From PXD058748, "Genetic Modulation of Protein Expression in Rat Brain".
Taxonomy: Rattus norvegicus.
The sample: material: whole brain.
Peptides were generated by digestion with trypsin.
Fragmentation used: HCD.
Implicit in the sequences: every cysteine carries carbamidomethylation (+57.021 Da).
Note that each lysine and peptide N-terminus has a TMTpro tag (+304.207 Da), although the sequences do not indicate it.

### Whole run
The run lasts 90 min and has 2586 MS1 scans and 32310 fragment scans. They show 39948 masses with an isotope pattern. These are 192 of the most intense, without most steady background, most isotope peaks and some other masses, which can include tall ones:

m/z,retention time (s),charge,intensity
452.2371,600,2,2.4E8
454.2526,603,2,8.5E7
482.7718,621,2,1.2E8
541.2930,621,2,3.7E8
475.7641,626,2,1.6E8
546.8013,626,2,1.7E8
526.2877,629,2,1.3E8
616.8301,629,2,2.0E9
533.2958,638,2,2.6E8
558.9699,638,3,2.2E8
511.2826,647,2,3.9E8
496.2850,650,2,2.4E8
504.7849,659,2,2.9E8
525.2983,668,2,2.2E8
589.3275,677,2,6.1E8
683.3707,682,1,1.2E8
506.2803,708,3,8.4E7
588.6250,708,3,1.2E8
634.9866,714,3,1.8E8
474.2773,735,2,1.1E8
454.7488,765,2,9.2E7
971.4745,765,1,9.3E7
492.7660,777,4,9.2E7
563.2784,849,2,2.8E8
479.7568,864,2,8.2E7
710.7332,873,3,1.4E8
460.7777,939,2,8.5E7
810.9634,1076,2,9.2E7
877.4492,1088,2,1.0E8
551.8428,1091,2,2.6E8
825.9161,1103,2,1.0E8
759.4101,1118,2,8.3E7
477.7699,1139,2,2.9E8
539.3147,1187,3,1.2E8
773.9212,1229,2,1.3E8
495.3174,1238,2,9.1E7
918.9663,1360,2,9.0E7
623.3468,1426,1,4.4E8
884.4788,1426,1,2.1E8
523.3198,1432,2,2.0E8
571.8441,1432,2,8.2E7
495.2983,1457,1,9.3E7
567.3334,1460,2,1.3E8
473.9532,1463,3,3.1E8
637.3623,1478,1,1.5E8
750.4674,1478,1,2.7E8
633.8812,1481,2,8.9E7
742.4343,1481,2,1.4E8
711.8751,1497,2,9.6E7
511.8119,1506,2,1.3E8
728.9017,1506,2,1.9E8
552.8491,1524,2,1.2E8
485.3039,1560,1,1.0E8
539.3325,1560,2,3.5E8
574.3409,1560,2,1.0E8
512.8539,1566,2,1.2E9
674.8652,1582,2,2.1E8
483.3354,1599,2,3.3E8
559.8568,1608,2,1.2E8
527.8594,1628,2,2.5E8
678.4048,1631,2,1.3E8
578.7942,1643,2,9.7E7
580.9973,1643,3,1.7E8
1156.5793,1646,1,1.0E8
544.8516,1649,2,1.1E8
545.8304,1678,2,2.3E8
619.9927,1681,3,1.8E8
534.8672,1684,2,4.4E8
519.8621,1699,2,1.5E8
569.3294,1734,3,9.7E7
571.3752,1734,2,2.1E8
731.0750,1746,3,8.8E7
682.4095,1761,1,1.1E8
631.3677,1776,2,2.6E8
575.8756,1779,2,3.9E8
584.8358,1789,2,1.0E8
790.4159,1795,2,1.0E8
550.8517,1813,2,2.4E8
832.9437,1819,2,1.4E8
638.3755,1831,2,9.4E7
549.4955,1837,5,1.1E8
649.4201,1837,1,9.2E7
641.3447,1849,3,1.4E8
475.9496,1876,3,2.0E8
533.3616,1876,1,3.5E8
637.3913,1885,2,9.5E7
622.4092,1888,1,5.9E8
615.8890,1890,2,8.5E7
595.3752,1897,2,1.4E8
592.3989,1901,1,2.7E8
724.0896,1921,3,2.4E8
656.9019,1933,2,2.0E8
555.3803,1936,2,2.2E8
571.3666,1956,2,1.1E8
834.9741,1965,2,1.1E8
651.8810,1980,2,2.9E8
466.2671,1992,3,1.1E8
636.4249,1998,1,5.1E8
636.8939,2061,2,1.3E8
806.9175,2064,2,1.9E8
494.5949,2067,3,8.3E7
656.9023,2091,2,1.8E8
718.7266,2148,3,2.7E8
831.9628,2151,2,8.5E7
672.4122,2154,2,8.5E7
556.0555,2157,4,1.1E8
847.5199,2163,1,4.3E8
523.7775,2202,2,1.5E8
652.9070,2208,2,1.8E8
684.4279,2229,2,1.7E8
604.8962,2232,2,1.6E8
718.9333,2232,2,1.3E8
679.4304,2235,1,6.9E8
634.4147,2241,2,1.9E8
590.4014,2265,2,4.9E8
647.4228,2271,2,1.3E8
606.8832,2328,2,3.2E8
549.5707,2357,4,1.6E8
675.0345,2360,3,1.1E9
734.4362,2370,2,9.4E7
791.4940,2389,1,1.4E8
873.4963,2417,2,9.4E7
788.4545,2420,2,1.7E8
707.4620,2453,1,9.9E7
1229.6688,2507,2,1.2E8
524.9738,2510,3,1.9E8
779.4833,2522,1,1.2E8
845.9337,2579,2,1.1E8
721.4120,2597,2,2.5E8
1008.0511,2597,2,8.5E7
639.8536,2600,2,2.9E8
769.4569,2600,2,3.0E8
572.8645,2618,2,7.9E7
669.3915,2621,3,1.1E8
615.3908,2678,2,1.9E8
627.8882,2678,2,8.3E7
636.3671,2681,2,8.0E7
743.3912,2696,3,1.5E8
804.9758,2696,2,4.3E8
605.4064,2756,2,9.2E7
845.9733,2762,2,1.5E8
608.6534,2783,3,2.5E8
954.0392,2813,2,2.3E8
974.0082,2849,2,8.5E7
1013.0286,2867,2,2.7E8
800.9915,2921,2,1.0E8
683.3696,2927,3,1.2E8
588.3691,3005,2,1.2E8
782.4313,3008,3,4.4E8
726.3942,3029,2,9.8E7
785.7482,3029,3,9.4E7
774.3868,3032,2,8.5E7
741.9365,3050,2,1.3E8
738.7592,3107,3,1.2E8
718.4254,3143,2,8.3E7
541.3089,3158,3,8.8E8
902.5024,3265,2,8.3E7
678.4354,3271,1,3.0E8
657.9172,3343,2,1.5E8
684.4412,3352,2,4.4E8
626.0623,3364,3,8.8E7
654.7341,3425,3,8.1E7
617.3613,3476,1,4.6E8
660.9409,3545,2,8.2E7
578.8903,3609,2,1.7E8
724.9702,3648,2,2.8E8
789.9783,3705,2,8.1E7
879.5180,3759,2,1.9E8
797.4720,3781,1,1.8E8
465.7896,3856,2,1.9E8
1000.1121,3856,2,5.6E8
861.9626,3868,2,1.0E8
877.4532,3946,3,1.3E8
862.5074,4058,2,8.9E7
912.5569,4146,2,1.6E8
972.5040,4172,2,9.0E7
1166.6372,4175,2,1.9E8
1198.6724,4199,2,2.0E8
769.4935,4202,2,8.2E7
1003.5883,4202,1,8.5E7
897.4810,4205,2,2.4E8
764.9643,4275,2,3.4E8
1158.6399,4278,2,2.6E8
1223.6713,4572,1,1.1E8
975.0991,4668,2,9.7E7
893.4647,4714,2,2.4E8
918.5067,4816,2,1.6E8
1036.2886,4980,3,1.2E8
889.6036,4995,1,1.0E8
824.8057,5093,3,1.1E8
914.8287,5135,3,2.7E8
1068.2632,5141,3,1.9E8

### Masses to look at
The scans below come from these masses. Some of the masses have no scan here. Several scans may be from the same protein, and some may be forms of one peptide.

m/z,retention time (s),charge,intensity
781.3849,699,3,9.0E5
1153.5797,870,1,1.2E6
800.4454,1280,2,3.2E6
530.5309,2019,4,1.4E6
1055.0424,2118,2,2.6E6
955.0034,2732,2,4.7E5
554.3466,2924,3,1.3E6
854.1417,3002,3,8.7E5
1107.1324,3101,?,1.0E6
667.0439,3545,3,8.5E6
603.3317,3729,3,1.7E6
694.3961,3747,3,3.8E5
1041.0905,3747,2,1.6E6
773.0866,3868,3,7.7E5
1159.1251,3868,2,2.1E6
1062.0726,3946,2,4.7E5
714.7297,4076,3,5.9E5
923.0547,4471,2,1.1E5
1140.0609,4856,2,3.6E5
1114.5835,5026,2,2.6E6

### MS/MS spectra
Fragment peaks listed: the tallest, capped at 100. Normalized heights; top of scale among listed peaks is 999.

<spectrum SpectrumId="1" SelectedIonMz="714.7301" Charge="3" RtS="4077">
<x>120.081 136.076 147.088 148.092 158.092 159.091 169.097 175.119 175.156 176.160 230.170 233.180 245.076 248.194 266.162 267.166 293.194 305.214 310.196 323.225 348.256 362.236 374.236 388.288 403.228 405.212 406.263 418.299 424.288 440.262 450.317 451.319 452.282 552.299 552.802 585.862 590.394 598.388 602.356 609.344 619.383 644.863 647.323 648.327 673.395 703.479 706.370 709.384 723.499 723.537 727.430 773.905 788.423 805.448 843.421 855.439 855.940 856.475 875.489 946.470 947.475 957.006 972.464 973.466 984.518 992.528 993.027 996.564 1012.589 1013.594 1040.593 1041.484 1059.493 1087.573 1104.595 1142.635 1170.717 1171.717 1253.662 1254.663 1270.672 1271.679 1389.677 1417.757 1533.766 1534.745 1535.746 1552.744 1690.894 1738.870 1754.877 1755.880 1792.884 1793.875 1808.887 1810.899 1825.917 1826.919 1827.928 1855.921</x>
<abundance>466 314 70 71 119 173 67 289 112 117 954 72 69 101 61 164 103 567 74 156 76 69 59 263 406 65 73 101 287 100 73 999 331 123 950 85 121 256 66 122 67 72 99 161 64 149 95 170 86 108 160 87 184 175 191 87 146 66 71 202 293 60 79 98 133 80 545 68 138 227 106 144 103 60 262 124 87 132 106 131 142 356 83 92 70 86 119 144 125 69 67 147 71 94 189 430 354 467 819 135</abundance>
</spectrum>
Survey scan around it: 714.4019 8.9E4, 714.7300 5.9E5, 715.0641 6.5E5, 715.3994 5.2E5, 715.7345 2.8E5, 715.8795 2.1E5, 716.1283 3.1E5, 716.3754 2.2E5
Suggested sequence: FFDEESYSLLRK, high, 98%
Source protein: Translocon-associated protein subunit delta (Ssr4, Q07984)
Marked peaks:
  451.319 y1
  305.214 cleaved tag
  120.081 immonium F
  452.282 b1
  136.076 immonium Y
  424.288 a1
  843.421 b4
  703.479 y3-NH3
  1041.484 b6-H2O
  1690.894 y11
  590.394 y2-NH3
  1535.746 b10
  1059.493 b6
  1170.717 y7
  585.862 y7(2+)
  972.464 b5

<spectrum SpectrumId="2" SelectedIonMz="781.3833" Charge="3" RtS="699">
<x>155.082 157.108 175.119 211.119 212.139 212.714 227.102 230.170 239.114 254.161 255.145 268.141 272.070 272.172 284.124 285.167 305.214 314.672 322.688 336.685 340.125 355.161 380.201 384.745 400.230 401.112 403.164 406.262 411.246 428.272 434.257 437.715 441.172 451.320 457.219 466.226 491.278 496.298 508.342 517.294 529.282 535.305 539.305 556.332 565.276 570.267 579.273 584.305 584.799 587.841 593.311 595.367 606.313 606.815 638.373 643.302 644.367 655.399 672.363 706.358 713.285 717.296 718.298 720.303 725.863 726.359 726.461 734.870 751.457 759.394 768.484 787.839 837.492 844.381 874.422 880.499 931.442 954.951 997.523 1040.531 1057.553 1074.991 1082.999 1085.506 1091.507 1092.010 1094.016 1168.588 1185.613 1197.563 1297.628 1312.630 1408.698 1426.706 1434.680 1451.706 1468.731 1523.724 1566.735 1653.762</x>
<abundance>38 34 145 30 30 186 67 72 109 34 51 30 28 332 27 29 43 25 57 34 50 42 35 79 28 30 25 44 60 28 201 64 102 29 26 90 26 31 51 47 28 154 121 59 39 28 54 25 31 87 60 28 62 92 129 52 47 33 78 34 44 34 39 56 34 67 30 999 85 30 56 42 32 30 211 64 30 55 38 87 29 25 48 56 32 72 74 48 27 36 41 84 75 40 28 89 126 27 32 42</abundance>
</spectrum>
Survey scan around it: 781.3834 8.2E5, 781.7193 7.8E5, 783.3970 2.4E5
Suggested sequence: ETHSDGPEQCELVQRPR, fairly high, 90%
Source protein: Calcium voltage-gated channel auxiliary subunit alpha2delta 2 (Cacna2d2, F1M9X7)
Marked peaks:
  734.870 y12(2+)
  272.172 y2
  874.422 b5
  434.257 b1
  535.305 b2
  175.119 y1
  638.373 y5-NH3
  1468.731 y12
  539.305 y4-NH3
  239.114 internal TH
  441.172 internal THSD
  466.226 b6(2+)
  1451.706 y12-NH3
  1040.531 y8-NH3
  751.457 y6-NH3
  384.745 y6(2+)
  672.363 b3
  726.359 y12-NH3(2+)
  227.102 internal PE
  880.499 y7-NH3
  437.715 b5(2+)
  593.311 y9(2+)
  411.246 y3-NH3
  556.332 y4
  768.484 y6
  954.951 y16(2+)
  579.273 b8(2+)
  643.302 b9(2+)
  255.145 y2-NH3
  340.125 internal HSD
  1168.588 y9-NH3
  517.294 b2-H2O
  644.367 a3
  406.262 a1
  305.214 cleaved tag
  355.161 internal PEQ
  787.839 b11(2+)
  1653.762 y14-NH3
  1297.628 y10-NH3
  155.082 internal GP
  380.201 b4(2+)
  254.161 y2-H2O
  157.108 y1-H2O
  706.358 y11(2+)
  336.685 b3(2+)
  725.863 y12-H2O(2+)
  655.399 y5
  1566.735 y13-NH3
  584.799 y9-NH3(2+)
  931.442 b6
  759.394 b4
  844.381 b12(2+)
  211.119 internal TH-CO
  1057.553 y8
  285.167 internal QR
  428.272 y3
  529.282 y8(2+)
  570.267 b8-H2O(2+)
  1185.613 y9
  284.124 internal GPE
  457.219 b6-H2O(2+)
  584.305 y9-H2O(2+)
  403.164 internal CEL

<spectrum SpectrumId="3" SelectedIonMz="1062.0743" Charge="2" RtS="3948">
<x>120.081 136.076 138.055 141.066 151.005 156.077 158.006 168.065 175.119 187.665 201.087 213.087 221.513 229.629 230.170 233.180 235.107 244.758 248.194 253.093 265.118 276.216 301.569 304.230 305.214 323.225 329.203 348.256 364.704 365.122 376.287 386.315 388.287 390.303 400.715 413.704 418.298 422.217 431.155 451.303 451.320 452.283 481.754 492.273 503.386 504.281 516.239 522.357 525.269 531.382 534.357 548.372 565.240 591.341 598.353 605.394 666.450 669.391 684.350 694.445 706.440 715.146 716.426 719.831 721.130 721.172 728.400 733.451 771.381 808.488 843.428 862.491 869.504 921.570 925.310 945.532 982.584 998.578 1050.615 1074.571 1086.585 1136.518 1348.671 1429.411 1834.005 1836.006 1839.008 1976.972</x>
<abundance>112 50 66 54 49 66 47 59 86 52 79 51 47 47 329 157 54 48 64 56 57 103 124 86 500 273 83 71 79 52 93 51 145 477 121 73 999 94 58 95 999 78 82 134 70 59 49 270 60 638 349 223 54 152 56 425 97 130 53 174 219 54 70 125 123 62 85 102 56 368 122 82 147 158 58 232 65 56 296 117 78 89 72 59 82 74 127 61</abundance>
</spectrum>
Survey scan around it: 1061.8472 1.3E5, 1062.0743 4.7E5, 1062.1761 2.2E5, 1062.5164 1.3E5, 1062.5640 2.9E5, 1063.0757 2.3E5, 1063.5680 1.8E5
Suggested sequence: LLYNLEM[Oxidation]EQM[Oxidation]AK, high, 99%
Source protein: Brefeldin A-inhibited guanine nucleotide-exchange protein 1 (Arfgef1, D4A631)
Marked peaks:
  418.298 b1
  451.320 y1
  531.382 b2
  305.214 cleaved tag
  390.303 a1
  605.394 y3-CH4SO
  808.488 b4
  1050.615 b6
  522.357 y2
  694.445 b3
  921.570 b5
  669.391 y3
  733.451 y4-CH4SO
  666.450 a3
  862.491 y5-CH4SO
  503.386 a2
  504.281 internal LYNL
  136.076 immonium Y

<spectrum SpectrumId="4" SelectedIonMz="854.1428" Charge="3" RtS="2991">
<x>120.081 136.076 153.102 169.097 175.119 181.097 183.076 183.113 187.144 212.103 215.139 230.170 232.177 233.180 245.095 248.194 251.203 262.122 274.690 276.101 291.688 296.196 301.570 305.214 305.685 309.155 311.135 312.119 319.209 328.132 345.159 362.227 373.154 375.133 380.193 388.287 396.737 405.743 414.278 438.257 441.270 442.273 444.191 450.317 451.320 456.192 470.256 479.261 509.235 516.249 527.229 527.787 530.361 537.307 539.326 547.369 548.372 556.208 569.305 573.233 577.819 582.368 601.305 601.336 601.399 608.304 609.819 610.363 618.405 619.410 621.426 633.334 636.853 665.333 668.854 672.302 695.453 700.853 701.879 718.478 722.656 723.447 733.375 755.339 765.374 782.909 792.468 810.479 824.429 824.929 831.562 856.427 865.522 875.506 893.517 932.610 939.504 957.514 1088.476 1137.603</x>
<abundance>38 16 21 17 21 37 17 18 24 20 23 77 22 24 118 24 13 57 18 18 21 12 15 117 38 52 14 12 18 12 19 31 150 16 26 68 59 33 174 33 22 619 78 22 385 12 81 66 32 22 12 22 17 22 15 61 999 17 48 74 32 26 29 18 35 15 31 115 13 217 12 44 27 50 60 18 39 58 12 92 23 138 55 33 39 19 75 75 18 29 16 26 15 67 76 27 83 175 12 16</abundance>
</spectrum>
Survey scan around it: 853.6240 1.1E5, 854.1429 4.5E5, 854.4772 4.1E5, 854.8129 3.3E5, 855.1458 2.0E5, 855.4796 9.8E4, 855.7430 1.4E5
Suggested sequence: HPALSM[Oxidation]PM[Oxidation]QAEVTLVAPK, high, 99%
Source protein: Immunoglobulin superfamily member 21 (Igsf21, M0RAS4)
Marked peaks:
  548.372 y2
  442.273 b1
  451.320 y1
  619.410 y3
  957.514 b6
  414.278 a1
  373.154 internal PM[Oxidation]Q
  723.447 b4
  245.095 internal M[Oxidation]P
  305.214 cleaved tag
  610.363 b3
  718.478 y4
  939.504 b6-H2O
  470.256 b6-H2O(2+)
  444.191 internal PM[Oxidation]QA
  893.517 b6-CH4SO
  792.468 b5-H2O
  810.479 b5
  573.233 internal PM[Oxidation]QAE
  479.261 b6(2+)
  396.737 b5-H2O(2+)
  700.853 b10(2+)
  665.333 b9(2+)
  695.453 a4
  765.374 b11(2+)
  305.685 b3(2+)
  601.399 y3-H2O
  405.743 b5(2+)
  362.227 b4(2+)
  601.305 b8(2+)
  932.610 y6
  582.368 a3
  856.427 b13-H2O(2+)
  187.144 internal TL-CO
  215.139 internal TL
  516.249 internal PALSM[Oxidation]
  527.787 b7(2+)
  274.690 y2(2+)
  276.101 internal M[Oxidation]Q
  672.302 internal PM[Oxidation]QAEV
  169.097 internal PA
  530.361 y2-H2O
  1137.603 b8-CH4SO
  831.562 y5
  539.326 b2

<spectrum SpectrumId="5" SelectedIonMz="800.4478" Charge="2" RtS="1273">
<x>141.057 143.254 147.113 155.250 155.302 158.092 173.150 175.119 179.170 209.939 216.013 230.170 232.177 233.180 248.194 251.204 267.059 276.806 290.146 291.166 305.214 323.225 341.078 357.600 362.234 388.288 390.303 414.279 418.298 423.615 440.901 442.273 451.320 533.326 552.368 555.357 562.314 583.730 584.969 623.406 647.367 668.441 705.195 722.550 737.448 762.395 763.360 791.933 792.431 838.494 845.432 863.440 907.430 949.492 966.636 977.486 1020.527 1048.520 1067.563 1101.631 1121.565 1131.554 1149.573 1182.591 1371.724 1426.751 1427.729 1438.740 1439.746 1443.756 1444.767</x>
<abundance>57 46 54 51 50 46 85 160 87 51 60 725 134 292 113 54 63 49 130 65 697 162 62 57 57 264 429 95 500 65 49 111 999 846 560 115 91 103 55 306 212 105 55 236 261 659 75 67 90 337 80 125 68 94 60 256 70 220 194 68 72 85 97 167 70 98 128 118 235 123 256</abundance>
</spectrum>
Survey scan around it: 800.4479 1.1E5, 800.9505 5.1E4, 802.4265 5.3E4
Suggested sequence: LDNDTNATK, high, 99%
Source protein: Formin-binding protein 1-like (Fnbp1l, Q2HWF0)
Marked peaks:
  451.320 y1
  533.326 b2
  305.214 cleaved tag
  762.395 b4
  552.368 y2
  418.298 b1
  390.303 a1
  838.494 y5
  623.406 y3
  737.448 y4
  977.486 b6
  1048.520 b7
  647.367 b3
  1067.563 y7
  1182.591 y8
  863.440 b5
  1149.573 b8
  949.492 a6
  792.431 parent-NH3(2+)+i
  1131.554 b8-H2O
  845.432 b5-H2O
  1020.527 a7
  791.933 parent-NH3(2+)

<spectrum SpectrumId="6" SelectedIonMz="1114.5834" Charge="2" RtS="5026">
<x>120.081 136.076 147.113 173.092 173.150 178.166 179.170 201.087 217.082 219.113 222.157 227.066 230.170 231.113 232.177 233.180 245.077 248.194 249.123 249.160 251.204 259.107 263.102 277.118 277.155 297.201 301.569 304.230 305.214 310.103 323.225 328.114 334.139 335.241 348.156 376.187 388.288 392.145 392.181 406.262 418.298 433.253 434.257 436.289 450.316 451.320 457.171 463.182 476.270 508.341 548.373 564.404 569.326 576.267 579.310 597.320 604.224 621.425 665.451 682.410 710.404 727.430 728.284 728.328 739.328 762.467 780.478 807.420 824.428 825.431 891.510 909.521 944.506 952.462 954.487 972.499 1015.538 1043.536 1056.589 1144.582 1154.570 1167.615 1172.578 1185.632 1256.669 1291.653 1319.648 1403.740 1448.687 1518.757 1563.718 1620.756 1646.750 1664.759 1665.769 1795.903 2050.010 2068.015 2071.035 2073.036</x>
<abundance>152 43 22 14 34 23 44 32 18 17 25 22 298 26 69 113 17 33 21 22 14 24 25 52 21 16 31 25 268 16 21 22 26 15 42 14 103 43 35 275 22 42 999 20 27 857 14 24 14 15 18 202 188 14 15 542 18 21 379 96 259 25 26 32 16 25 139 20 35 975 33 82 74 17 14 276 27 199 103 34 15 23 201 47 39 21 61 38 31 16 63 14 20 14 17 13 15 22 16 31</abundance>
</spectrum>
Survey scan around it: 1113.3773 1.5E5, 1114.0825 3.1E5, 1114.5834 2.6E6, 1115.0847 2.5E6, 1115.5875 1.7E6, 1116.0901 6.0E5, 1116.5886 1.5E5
Suggested sequence: EYLDFAEFEDTLK, high, 99%
Source protein: LisH domain-containing protein ARMC9 (Armc9, A1A5P5)
Marked peaks:
  434.257 b1
  825.431 b4
  451.320 y1
  597.320 b2
  665.451 y3
  972.499 b5
  406.262 a1
  305.214 cleaved tag
  710.404 b3
  564.404 y2
  1172.578 b7
  1043.536 b6
  569.326 a2
  120.081 immonium F
  780.478 y4
  1056.589 y6
  682.410 a3
  909.521 y5
  944.506 a5
  1563.718 b10
  1319.648 b8
  277.118 internal EF
  1185.632 y7
  136.076 immonium Y
  392.145 internal FED
  348.156 internal FAE
  1256.669 y8
  1403.740 y9
  392.181 internal YLD
  1144.582 a7
  891.510 y5-H2O
  201.087 internal AE
  1448.687 b9
  1015.538 a6
  334.139 internal DFA
  762.467 y4-H2O
  263.102 internal DF
  463.182 internal DFAE
  259.107 internal EF-H2O
  1167.615 y7-H2O
  227.066 internal ED-H2O
  249.160 internal YL-CO
  1291.653 a8
  249.123 internal EF-CO
  277.155 internal YL
  1646.750 b11-H2O
  807.420 b4-H2O
  217.082 internal DT
  219.113 internal FA
  1665.769 b11+i
  245.077 internal ED
  1518.757 y10
  1154.570 b7-H2O
  579.310 b2-H2O
  376.187 internal LDF
  173.092 internal AE-CO
  1664.759 b11
  954.487 b5-H2O

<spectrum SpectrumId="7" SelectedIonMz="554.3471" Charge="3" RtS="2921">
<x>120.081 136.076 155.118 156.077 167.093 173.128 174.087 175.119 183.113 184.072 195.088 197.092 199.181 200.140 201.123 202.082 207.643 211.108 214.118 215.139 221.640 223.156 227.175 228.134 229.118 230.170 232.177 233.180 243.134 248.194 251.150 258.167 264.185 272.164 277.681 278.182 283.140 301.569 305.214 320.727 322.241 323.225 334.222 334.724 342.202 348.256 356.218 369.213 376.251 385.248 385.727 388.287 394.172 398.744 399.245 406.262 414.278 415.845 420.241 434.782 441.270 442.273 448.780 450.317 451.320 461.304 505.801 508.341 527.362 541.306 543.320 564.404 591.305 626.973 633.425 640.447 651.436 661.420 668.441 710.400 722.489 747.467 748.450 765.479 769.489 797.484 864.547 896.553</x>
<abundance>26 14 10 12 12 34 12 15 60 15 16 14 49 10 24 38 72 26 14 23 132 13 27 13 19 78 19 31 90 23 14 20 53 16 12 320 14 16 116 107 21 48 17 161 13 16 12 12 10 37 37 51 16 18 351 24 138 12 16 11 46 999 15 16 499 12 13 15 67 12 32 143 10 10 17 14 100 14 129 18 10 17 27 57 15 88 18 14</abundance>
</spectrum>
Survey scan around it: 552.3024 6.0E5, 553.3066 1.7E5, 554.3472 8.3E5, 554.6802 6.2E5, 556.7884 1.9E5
Suggested sequence: HLLEVNSLK, high, 99%
Source protein: Unconventional myosin-IXa (Myo9a, Q9Z1N3)
Marked peaks:
  442.273 b1
  451.320 y1
  399.245 b4(2+)
  278.182 b2(2+)
  334.724 b3(2+)
  564.404 y2
  414.278 a1
  221.640 b1(2+)
  668.441 b3
  305.214 cleaved tag
  651.436 y3
  243.134 internal LE
  797.484 b4
  527.362 a2
  183.113 internal SL-H2O
  765.479 y4
  199.181 internal LL-CO
  202.082 internal NS
  173.128 internal SL-CO
  748.450 y4-NH3
  227.175 internal LL
  211.108 internal EV-H2O
  201.123 internal SL
  215.139 internal LE-CO
  229.118 internal EV
  864.547 y5
  633.425 y3-H2O
  747.467 y4-H2O
  769.489 a4
  448.780 b5(2+)
  184.072 internal NS-H2O
  896.553 b5
  640.447 a3
  214.118 internal VN
  505.801 b6(2+)
  342.202 internal LEV
  174.087 internal NS-CO
  356.218 internal LLE

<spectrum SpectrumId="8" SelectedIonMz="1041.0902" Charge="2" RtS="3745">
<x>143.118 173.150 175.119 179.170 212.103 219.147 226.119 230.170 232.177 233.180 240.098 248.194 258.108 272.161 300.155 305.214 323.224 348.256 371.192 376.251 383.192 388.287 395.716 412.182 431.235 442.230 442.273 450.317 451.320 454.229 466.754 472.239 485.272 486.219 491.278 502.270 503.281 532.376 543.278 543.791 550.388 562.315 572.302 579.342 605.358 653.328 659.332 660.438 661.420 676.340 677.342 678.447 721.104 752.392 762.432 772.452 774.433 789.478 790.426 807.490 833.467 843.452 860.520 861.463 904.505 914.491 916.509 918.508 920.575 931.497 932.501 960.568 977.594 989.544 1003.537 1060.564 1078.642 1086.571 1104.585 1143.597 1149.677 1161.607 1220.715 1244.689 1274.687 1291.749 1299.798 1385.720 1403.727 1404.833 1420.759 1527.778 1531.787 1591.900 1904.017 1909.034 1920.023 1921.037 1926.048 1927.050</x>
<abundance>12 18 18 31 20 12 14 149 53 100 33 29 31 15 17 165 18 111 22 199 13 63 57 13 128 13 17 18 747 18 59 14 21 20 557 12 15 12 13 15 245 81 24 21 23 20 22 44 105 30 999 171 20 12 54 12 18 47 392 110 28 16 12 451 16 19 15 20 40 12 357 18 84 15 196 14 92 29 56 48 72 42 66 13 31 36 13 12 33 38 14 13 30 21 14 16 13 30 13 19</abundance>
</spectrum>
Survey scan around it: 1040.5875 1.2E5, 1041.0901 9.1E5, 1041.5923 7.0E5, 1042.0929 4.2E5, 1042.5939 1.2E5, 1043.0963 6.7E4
Suggested sequence: ADADLAAATGLEQVK, high, 99%
Source protein: Protein CUSTOS (Custos, Q5I034)
Marked peaks:
  677.342 b4
  451.320 y1
  491.278 b2
  861.463 b6
  790.426 b5
  932.501 b7
  550.388 y2
  376.251 b1
  1003.537 b8
  678.447 y3
  305.214 cleaved tag
  348.256 a1
  807.490 y4
  661.420 y3-NH3
  1078.642 y7
  977.594 y6
  562.315 b3
  1149.677 y8
  1220.715 y9
  1104.585 b9
  762.432 a5
  1143.597 b10-H2O
  789.478 y4-H2O
  660.438 y3-H2O
  1161.607 b10
  920.575 y5
  1404.833 y11
  1291.749 y10
  240.098 internal EQ-H2O
  1403.727 b12
  258.108 internal EQ
  1274.687 b11
  1531.787 b13
  1086.571 b9-H2O
  833.467 a6
  659.332 b4-H2O
  371.192 internal LEQ
  914.491 b7-H2O
  960.568 y6-NH3
  300.155 internal ADL
  843.452 b6-H2O
  904.505 a7
  272.161 internal TGL
  1385.720 b12-H2O
  532.376 y2-H2O

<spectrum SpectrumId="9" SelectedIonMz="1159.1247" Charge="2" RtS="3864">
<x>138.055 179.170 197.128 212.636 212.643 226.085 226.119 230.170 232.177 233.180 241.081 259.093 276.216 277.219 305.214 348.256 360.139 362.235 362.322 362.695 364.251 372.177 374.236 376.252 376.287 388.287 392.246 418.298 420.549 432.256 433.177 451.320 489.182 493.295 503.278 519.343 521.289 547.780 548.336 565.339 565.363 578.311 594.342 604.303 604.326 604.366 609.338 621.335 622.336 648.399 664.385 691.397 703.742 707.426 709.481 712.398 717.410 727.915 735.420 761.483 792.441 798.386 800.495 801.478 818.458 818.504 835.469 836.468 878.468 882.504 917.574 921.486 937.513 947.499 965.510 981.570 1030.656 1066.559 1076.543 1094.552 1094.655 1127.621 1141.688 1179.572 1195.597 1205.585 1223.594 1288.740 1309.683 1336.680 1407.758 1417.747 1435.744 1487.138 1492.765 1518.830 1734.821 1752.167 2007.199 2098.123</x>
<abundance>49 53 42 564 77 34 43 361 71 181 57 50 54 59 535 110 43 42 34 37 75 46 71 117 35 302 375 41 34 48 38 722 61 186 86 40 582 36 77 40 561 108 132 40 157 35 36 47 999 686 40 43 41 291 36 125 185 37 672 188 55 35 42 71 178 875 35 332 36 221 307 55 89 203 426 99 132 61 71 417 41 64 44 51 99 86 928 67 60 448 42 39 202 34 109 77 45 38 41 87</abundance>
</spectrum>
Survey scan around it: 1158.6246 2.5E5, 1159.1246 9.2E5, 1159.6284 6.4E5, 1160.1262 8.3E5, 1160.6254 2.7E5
Suggested sequence: SETITEEELVGLM[Oxidation]NK, high, 99%
Source protein: Carbonyl reductase [NADPH] 1 (Cbr1, P47727)
Marked peaks:
  622.336 b3
  1223.594 b8
  818.504 y5-CH4SO
  451.320 y1
  648.399 y3-CH4SO
  735.420 b4
  521.289 b2
  565.363 y2
  305.214 cleaved tag
  1336.680 b9
  965.510 b6
  1094.552 b7
  392.246 b1
  836.468 b5
  917.574 y6-CH4SO
  707.426 a4
  882.504 y5
  947.499 b6-H2O
  1435.744 b10
  761.483 y4-CH4SO
  493.295 a2
  717.410 b4-H2O
  818.458 b5-H2O
  604.326 b3-H2O
  1030.656 y7-CH4SO
  594.342 a3
  712.398 y3
  1492.765 b11
  981.570 y6
  1195.597 a8
  937.513 a6
  503.278 b2-H2O
  1205.585 b8-H2O
  548.336 y2-NH3
  1518.830 y11-CH4SO
  364.251 a1
  1076.543 b7-H2O
  1288.740 y9-CH4SO
  489.182 internal TEEE
  1066.559 a7
  241.081 internal EE-H2O
  259.093 internal EE
  372.177 internal EEL
  360.139 internal TEE
  1407.758 a10
  1094.655 y7
  1417.747 b10-H2O

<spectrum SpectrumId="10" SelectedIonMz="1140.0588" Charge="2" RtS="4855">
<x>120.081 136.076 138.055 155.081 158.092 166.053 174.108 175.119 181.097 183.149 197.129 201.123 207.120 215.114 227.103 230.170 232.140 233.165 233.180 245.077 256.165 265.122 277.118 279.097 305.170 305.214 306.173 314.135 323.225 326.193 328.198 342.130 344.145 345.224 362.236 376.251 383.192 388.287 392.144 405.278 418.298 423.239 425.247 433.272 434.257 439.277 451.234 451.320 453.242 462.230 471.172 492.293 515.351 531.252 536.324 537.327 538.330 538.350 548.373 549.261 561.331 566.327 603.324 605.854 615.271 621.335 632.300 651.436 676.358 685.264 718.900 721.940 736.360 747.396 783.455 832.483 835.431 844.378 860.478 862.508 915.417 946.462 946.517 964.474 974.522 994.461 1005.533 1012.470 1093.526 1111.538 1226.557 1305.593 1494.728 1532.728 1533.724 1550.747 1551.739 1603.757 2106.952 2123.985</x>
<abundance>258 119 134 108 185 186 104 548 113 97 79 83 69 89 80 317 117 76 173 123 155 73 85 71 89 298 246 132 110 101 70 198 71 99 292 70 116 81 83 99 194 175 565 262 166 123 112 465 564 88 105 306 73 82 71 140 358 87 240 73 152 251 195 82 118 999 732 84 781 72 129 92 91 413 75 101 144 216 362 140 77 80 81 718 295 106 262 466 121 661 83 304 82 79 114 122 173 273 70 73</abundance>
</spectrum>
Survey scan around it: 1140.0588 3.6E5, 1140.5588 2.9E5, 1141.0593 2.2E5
Suggested sequence: GAQDALNPEDEVDEFLGR, high, 99%
Source protein: Adenylate cyclase type 6 (Adcy6, Q03343)
Marked peaks:
  621.335 y5
  676.358 b4
  964.474 y8
  175.119 y1
  747.396 b5
  860.478 b6
  492.293 y4
  1305.593 y11
  305.214 cleaved tag
  974.522 b7
  362.236 b1
  1603.757 y14
  433.272 b2
  120.081 immonium F
  342.130 internal PED
  603.324 y5-H2O
  158.092 y1-NH3
  561.331 b3
  835.431 y7
  232.140 y2
  1533.724 y13+i
  471.172 internal PEDE
  832.483 a6
  345.224 y3
  405.278 a2
  736.360 y6
  215.114 y2-NH3
  392.144 internal DEF
  531.252 y9-H2O(2+)
  946.462 y8-H2O
  1532.728 y13
  915.417 y16-NH3(2+)
  685.264 internal PEDEVD
  344.145 internal DEV
  328.198 y3-NH3

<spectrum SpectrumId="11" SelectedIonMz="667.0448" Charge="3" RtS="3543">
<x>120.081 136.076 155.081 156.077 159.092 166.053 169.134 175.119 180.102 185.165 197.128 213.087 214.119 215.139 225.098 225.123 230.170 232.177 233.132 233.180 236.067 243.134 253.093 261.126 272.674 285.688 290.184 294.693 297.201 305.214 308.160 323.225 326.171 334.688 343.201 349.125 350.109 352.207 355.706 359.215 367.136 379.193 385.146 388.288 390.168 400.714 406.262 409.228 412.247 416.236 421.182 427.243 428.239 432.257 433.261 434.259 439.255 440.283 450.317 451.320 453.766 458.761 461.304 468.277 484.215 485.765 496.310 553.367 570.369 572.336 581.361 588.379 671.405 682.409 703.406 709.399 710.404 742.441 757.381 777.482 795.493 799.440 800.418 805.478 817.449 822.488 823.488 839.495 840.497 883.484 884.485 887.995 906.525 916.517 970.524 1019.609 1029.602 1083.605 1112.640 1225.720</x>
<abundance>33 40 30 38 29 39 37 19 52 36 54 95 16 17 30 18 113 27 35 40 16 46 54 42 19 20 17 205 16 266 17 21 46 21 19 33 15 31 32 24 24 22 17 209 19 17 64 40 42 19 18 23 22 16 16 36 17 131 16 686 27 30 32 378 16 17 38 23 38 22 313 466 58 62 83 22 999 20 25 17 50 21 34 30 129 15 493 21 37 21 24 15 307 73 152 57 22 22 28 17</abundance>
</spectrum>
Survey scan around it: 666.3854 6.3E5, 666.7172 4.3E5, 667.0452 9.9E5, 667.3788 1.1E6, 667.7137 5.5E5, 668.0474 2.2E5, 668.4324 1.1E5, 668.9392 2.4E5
Suggested sequence: YLELM[Oxidation]IVNDHK, high, 99%
Source protein: ADAM metallopeptidase domain 23 (Adam23, A0A8I6AMQ9)
Marked peaks:
  710.404 b3
  451.320 y1
  823.488 b4
  588.379 y2
  468.277 b1
  581.361 b2
  906.525 b5-CH4SO
  305.214 cleaved tag
  294.693 y2(2+)
  970.524 b5
  440.283 a1
  817.449 y4
  703.406 y3
  916.517 y5
  682.409 a3
  1019.609 b6-CH4SO
  253.093 internal DH
  795.493 a4
  243.134 internal LE
  261.126 internal LM[Oxidation]
  136.076 immonium Y
  409.228 y4(2+)
  570.369 y2-H2O
  233.132 internal LM[Oxidation]-CO
  800.418 y4-NH3
  352.207 y3(2+)
  805.478 b4-H2O
  458.761 y5(2+)
  225.098 internal DH-CO
  1112.640 y7-CH4SO
  367.136 internal NDH
  553.367 a2
  1029.602 y6
  1083.605 b6
  799.440 y4-H2O
  343.201 y3-H2O(2+)
  390.168 internal ELM[Oxidation]
  225.123 internal LE-H2O
  400.714 y4-NH3(2+)
  1225.720 y8-CH4SO
  215.139 internal LE-CO
  214.119 internal VN

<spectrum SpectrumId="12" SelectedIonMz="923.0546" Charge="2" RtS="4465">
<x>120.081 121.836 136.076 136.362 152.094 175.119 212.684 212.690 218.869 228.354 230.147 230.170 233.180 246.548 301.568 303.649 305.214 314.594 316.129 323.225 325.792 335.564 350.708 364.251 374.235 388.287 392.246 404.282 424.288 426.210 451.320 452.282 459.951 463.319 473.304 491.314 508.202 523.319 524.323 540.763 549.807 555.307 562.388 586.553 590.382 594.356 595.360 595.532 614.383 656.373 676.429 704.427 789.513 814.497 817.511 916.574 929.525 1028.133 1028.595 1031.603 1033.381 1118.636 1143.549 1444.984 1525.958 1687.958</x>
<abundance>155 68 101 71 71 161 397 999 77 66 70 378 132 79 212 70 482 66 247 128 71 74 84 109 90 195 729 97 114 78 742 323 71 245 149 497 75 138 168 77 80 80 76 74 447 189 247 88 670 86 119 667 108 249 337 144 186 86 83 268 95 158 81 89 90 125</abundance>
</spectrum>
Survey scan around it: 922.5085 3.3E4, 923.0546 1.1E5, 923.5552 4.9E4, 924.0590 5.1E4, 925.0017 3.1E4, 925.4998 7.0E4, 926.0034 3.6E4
Suggested sequence: SVVNLVDSIYK, high, 99%
Source protein: ADAM metallopeptidase domain 23 (Adam23, A0A8I6AMQ9)
Marked peaks:
  451.320 y1
  392.246 b1
  614.383 y2
  704.427 b4
  491.314 b2
  305.214 cleaved tag
  590.382 b3
  817.511 b5
  1031.603 b7
  814.497 y4
  463.319 a2
  929.525 y5
  1118.636 b8
  473.304 b2-H2O
  916.574 b6
  676.429 a4
  364.251 a1
  789.513 a5
  136.076 immonium Y
  1028.595 y6
  562.388 a3

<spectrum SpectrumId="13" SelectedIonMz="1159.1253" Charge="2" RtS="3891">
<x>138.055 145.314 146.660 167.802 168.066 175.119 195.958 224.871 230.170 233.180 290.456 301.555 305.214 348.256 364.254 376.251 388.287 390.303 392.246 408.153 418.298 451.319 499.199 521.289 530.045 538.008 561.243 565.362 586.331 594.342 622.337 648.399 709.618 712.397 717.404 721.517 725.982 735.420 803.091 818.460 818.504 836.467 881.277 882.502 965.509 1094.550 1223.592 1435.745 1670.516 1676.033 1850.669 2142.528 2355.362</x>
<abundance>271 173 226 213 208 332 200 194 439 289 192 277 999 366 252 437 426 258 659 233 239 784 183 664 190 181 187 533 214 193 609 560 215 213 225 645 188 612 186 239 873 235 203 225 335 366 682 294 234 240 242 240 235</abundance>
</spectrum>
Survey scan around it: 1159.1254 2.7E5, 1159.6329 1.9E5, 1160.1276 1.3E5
Same precursor as scan 9 and at about the same time. The peaks in common include that scan's b6, b7, b8, b10, y1, y2, y3 and y5.
Suggested sequence: SETITEEELVGLM[Oxidation]NK, high, 99%
Source protein: Carbonyl reductase [NADPH] 1 (Cbr1, P47727)
Marked peaks:
  305.214 cleaved tag
  818.504 y5-CH4SO
  451.319 y1
  1223.592 b8
  521.289 b2
  392.246 b1
  735.420 b4
  622.337 b3
  648.399 y3-CH4SO
  565.362 y2
  1094.550 b7
  965.509 b6
  1435.745 b10
  364.254 a1
  818.460 b5-H2O
  836.467 b5
  882.502 y5
  717.404 b4-H2O
  712.397 y3
  594.342 a3

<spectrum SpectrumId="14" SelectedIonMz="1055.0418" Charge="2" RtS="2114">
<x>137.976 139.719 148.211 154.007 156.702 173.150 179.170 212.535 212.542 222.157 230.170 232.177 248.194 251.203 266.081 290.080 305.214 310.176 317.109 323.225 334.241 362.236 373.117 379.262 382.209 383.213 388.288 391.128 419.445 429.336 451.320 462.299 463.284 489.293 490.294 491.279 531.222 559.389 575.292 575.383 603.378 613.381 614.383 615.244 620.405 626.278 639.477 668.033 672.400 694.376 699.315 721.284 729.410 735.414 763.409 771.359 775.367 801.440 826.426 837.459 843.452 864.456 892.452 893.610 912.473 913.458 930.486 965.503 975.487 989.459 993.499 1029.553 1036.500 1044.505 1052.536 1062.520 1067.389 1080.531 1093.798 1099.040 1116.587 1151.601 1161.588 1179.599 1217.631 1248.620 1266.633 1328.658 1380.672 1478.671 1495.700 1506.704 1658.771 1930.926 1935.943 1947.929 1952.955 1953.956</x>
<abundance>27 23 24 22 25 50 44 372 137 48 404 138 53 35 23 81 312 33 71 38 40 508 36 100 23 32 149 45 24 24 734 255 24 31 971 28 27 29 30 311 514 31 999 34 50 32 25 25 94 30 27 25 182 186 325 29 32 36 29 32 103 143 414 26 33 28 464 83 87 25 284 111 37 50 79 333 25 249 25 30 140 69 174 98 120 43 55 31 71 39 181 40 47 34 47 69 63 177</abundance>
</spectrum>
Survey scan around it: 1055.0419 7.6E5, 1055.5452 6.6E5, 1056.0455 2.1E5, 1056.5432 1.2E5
Suggested sequence: GQLCETSVSNDYK, high, 99%
Source protein: Protein arginine methyltransferase 8 (Prmt8, A0ABK0M8P3)
Marked peaks:
  614.383 y2
  490.294 b2
  451.320 y1
  603.378 b3
  362.236 b1
  930.486 y5
  892.452 b5
  1062.520 b7-H2O
  763.409 b4
  305.214 cleaved tag
  575.383 a3
  993.499 b6
  462.299 a2
  1080.531 b7
  735.414 a4
  729.410 y3
  1495.700 b11
  1161.588 b8-H2O
  864.456 a5
  1116.587 y7
  1217.631 y8
  1029.553 y6
  843.452 y4
  1179.599 b8
  975.487 b6-H2O
  965.503 a6
  290.080 internal CE
  1052.536 a7
  317.109 internal SND
  1380.672 b10
  1151.601 a8
  1266.633 b9
  1658.771 b12
  391.128 internal CET
  1248.620 b9-H2O
  1506.704 y10
  334.241 a1
  1478.671 b11-NH3
  373.117 internal CET-H2O
  912.473 y5-H2O
  1328.658 y9-H2O
  826.426 y4-NH3
  913.458 y5-NH3
  531.222 internal QLCE

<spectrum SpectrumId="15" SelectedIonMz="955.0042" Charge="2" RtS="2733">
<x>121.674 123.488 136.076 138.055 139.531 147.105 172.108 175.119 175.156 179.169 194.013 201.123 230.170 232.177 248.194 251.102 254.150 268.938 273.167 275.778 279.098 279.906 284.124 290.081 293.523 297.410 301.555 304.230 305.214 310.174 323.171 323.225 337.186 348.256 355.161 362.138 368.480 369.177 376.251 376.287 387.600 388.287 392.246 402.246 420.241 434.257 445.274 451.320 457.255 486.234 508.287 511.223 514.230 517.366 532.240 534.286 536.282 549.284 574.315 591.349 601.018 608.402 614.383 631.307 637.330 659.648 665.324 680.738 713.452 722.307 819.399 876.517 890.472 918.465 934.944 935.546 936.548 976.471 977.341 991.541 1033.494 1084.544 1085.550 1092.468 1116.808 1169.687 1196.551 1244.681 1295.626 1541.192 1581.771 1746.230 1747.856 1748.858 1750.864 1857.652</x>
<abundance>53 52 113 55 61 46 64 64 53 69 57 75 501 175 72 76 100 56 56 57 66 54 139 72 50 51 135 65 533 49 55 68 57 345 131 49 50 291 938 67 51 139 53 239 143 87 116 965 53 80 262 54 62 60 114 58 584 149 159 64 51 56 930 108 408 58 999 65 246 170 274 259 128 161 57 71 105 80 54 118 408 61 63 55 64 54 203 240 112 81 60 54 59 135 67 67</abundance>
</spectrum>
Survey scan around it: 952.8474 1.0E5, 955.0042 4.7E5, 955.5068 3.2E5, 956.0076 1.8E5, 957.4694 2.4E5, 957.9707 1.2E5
Suggested sequence: ACEPGVDYVYK, high, 99%
Source protein: Complement C3 (C3, P01026)
Marked peaks:
  665.324 b3
  451.320 y1
  376.251 b1
  614.383 y2
  536.282 b2
  305.214 cleaved tag
  1033.494 b7
  637.330 a3
  348.256 a1
  369.177 internal PGVD
  819.399 b5
  508.287 a2
  876.517 y4
  713.452 y3
  1244.681 y8
  1196.551 b8
  918.465 b6
  574.315 y7(2+)
  284.124 internal EPG
  890.472 a6
  991.541 y5
  532.240 internal PGVDY
  136.076 immonium Y
  1295.626 b9
  631.307 internal PGVDYV
  254.150 internal PGV
  251.102 internal DY-CO
  290.081 internal CE
  279.098 internal DY

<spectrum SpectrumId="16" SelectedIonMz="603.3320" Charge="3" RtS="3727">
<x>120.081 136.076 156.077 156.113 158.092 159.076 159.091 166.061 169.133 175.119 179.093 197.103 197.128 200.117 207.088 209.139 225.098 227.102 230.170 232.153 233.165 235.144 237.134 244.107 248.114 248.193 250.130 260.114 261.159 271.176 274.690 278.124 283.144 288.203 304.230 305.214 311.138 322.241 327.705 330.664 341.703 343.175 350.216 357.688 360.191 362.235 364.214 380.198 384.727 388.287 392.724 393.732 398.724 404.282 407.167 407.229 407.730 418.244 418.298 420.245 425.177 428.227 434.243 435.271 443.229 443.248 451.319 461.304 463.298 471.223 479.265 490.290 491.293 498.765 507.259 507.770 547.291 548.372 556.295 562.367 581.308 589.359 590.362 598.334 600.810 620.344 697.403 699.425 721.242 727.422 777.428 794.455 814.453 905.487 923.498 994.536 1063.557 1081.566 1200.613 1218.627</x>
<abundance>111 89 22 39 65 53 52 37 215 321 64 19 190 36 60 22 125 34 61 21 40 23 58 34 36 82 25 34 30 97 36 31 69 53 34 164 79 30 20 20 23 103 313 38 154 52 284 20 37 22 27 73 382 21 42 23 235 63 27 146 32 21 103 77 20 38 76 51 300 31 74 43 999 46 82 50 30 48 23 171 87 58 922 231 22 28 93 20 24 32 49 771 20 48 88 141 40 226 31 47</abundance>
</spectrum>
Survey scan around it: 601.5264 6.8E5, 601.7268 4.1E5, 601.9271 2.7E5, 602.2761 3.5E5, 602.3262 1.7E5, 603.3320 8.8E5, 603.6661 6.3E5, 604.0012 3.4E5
Suggested sequence: WVHSAEPVYFLR, high, 99%
Source protein: Immunoglobulin superfamily member 21 (Igsf21, M0RAS4)
Marked peaks:
  491.293 b1
  590.362 b2
  794.455 y6
  398.724 b4-H2O(2+)
  175.119 y1
  463.298 a1
  364.214 b3(2+)
  407.730 b4(2+)
  598.334 y4
  1081.566 y9
  169.133 internal PV-CO
  197.128 internal PV
  562.367 a2
  305.214 cleaved tag
  360.191 internal PVY
  994.536 y8
  225.098 internal HS
  120.081 immonium F
  434.243 b5-H2O(2+)
  271.176 y2-NH3
  697.403 y5
  136.076 immonium Y
  923.498 y7
  581.308 y4-NH3
  507.259 internal PVYF
  311.138 internal YF
  435.271 y3
  283.144 internal YF-CO
  158.092 y1-NH3
  418.244 y3-NH3
  207.088 internal HS-H2O
  237.134 internal VH
  159.076 internal SA
  288.203 y2
  159.091 immonium W
  507.770 b6(2+)
  777.428 y6-NH3
  905.487 y7-H2O
  1218.627 y10
  498.765 b6-H2O(2+)
  233.165 internal FL-CO
  1063.557 y9-H2O
  443.248 b5(2+)
  227.102 internal EP
  727.422 b3
  425.177 internal HSAE
  1200.613 y10-H2O
  261.159 internal FL
  547.291 b7-H2O(2+)
  620.344 internal PVYFL
  556.295 b7(2+)
  209.139 internal VH-CO
  600.810 y10-H2O(2+)
  699.425 a3
  814.453 b4
  197.103 internal HS-CO

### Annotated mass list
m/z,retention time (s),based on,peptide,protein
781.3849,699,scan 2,ETHSDGPEQCELVQRPR,Cacna2d2
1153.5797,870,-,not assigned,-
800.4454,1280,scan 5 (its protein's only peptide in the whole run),LDNDTNATK,Fnbp1l (rests on one peptide)
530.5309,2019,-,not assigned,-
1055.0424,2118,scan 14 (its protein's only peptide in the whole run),GQLCETSVSNDYK,Prmt8 (rests on one peptide)
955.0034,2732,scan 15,ACEPGVDYVYK,C3
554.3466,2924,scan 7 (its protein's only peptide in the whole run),HLLEVNSLK,Myo9a (rests on one peptide)
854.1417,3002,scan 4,HPALSM[Oxidation]PM[Oxidation]QAEVTLVAPK,Igsf21
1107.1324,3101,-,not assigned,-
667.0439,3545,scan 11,YLELM[Oxidation]IVNDHK,Adam23
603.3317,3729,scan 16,WVHSAEPVYFLR,Igsf21
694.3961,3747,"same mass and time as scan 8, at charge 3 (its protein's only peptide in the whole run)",ADADLAAATGLEQVK,Custos (rests on one peptide)
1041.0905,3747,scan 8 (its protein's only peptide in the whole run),ADADLAAATGLEQVK,Custos (rests on one peptide)
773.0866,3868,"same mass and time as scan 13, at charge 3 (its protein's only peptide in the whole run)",SETITEEELVGLM[Oxidation]NK,Cbr1 (rests on one peptide)
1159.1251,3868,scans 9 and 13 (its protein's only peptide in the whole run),SETITEEELVGLM[Oxidation]NK,Cbr1 (rests on one peptide)
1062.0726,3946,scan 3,LLYNLEM[Oxidation]EQM[Oxidation]AK,Arfgef1
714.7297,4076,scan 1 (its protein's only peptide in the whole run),FFDEESYSLLRK,Ssr4 (rests on one peptide)
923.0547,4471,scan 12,SVVNLVDSIYK,Adam23
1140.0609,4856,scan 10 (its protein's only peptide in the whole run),GAQDALNPEDEVDEFLGR,Adcy6 (rests on one peptide)
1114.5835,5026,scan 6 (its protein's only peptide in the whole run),EYLDFAEFEDTLK,Armc9 (rests on one peptide)

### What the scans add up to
- Scans 4 and 16: 2 peptides of Immunoglobulin superfamily member 21 (Igsf21, M0RAS4). These scans cover residues 277-288 and 325-342 of its 468 residues.
- Scans 11 and 12: 2 peptides of ADAM metallopeptidase domain 23 (Adam23, A0A8I6AMQ9). These scans cover residues 296-306 and 324-334 of its 879 residues.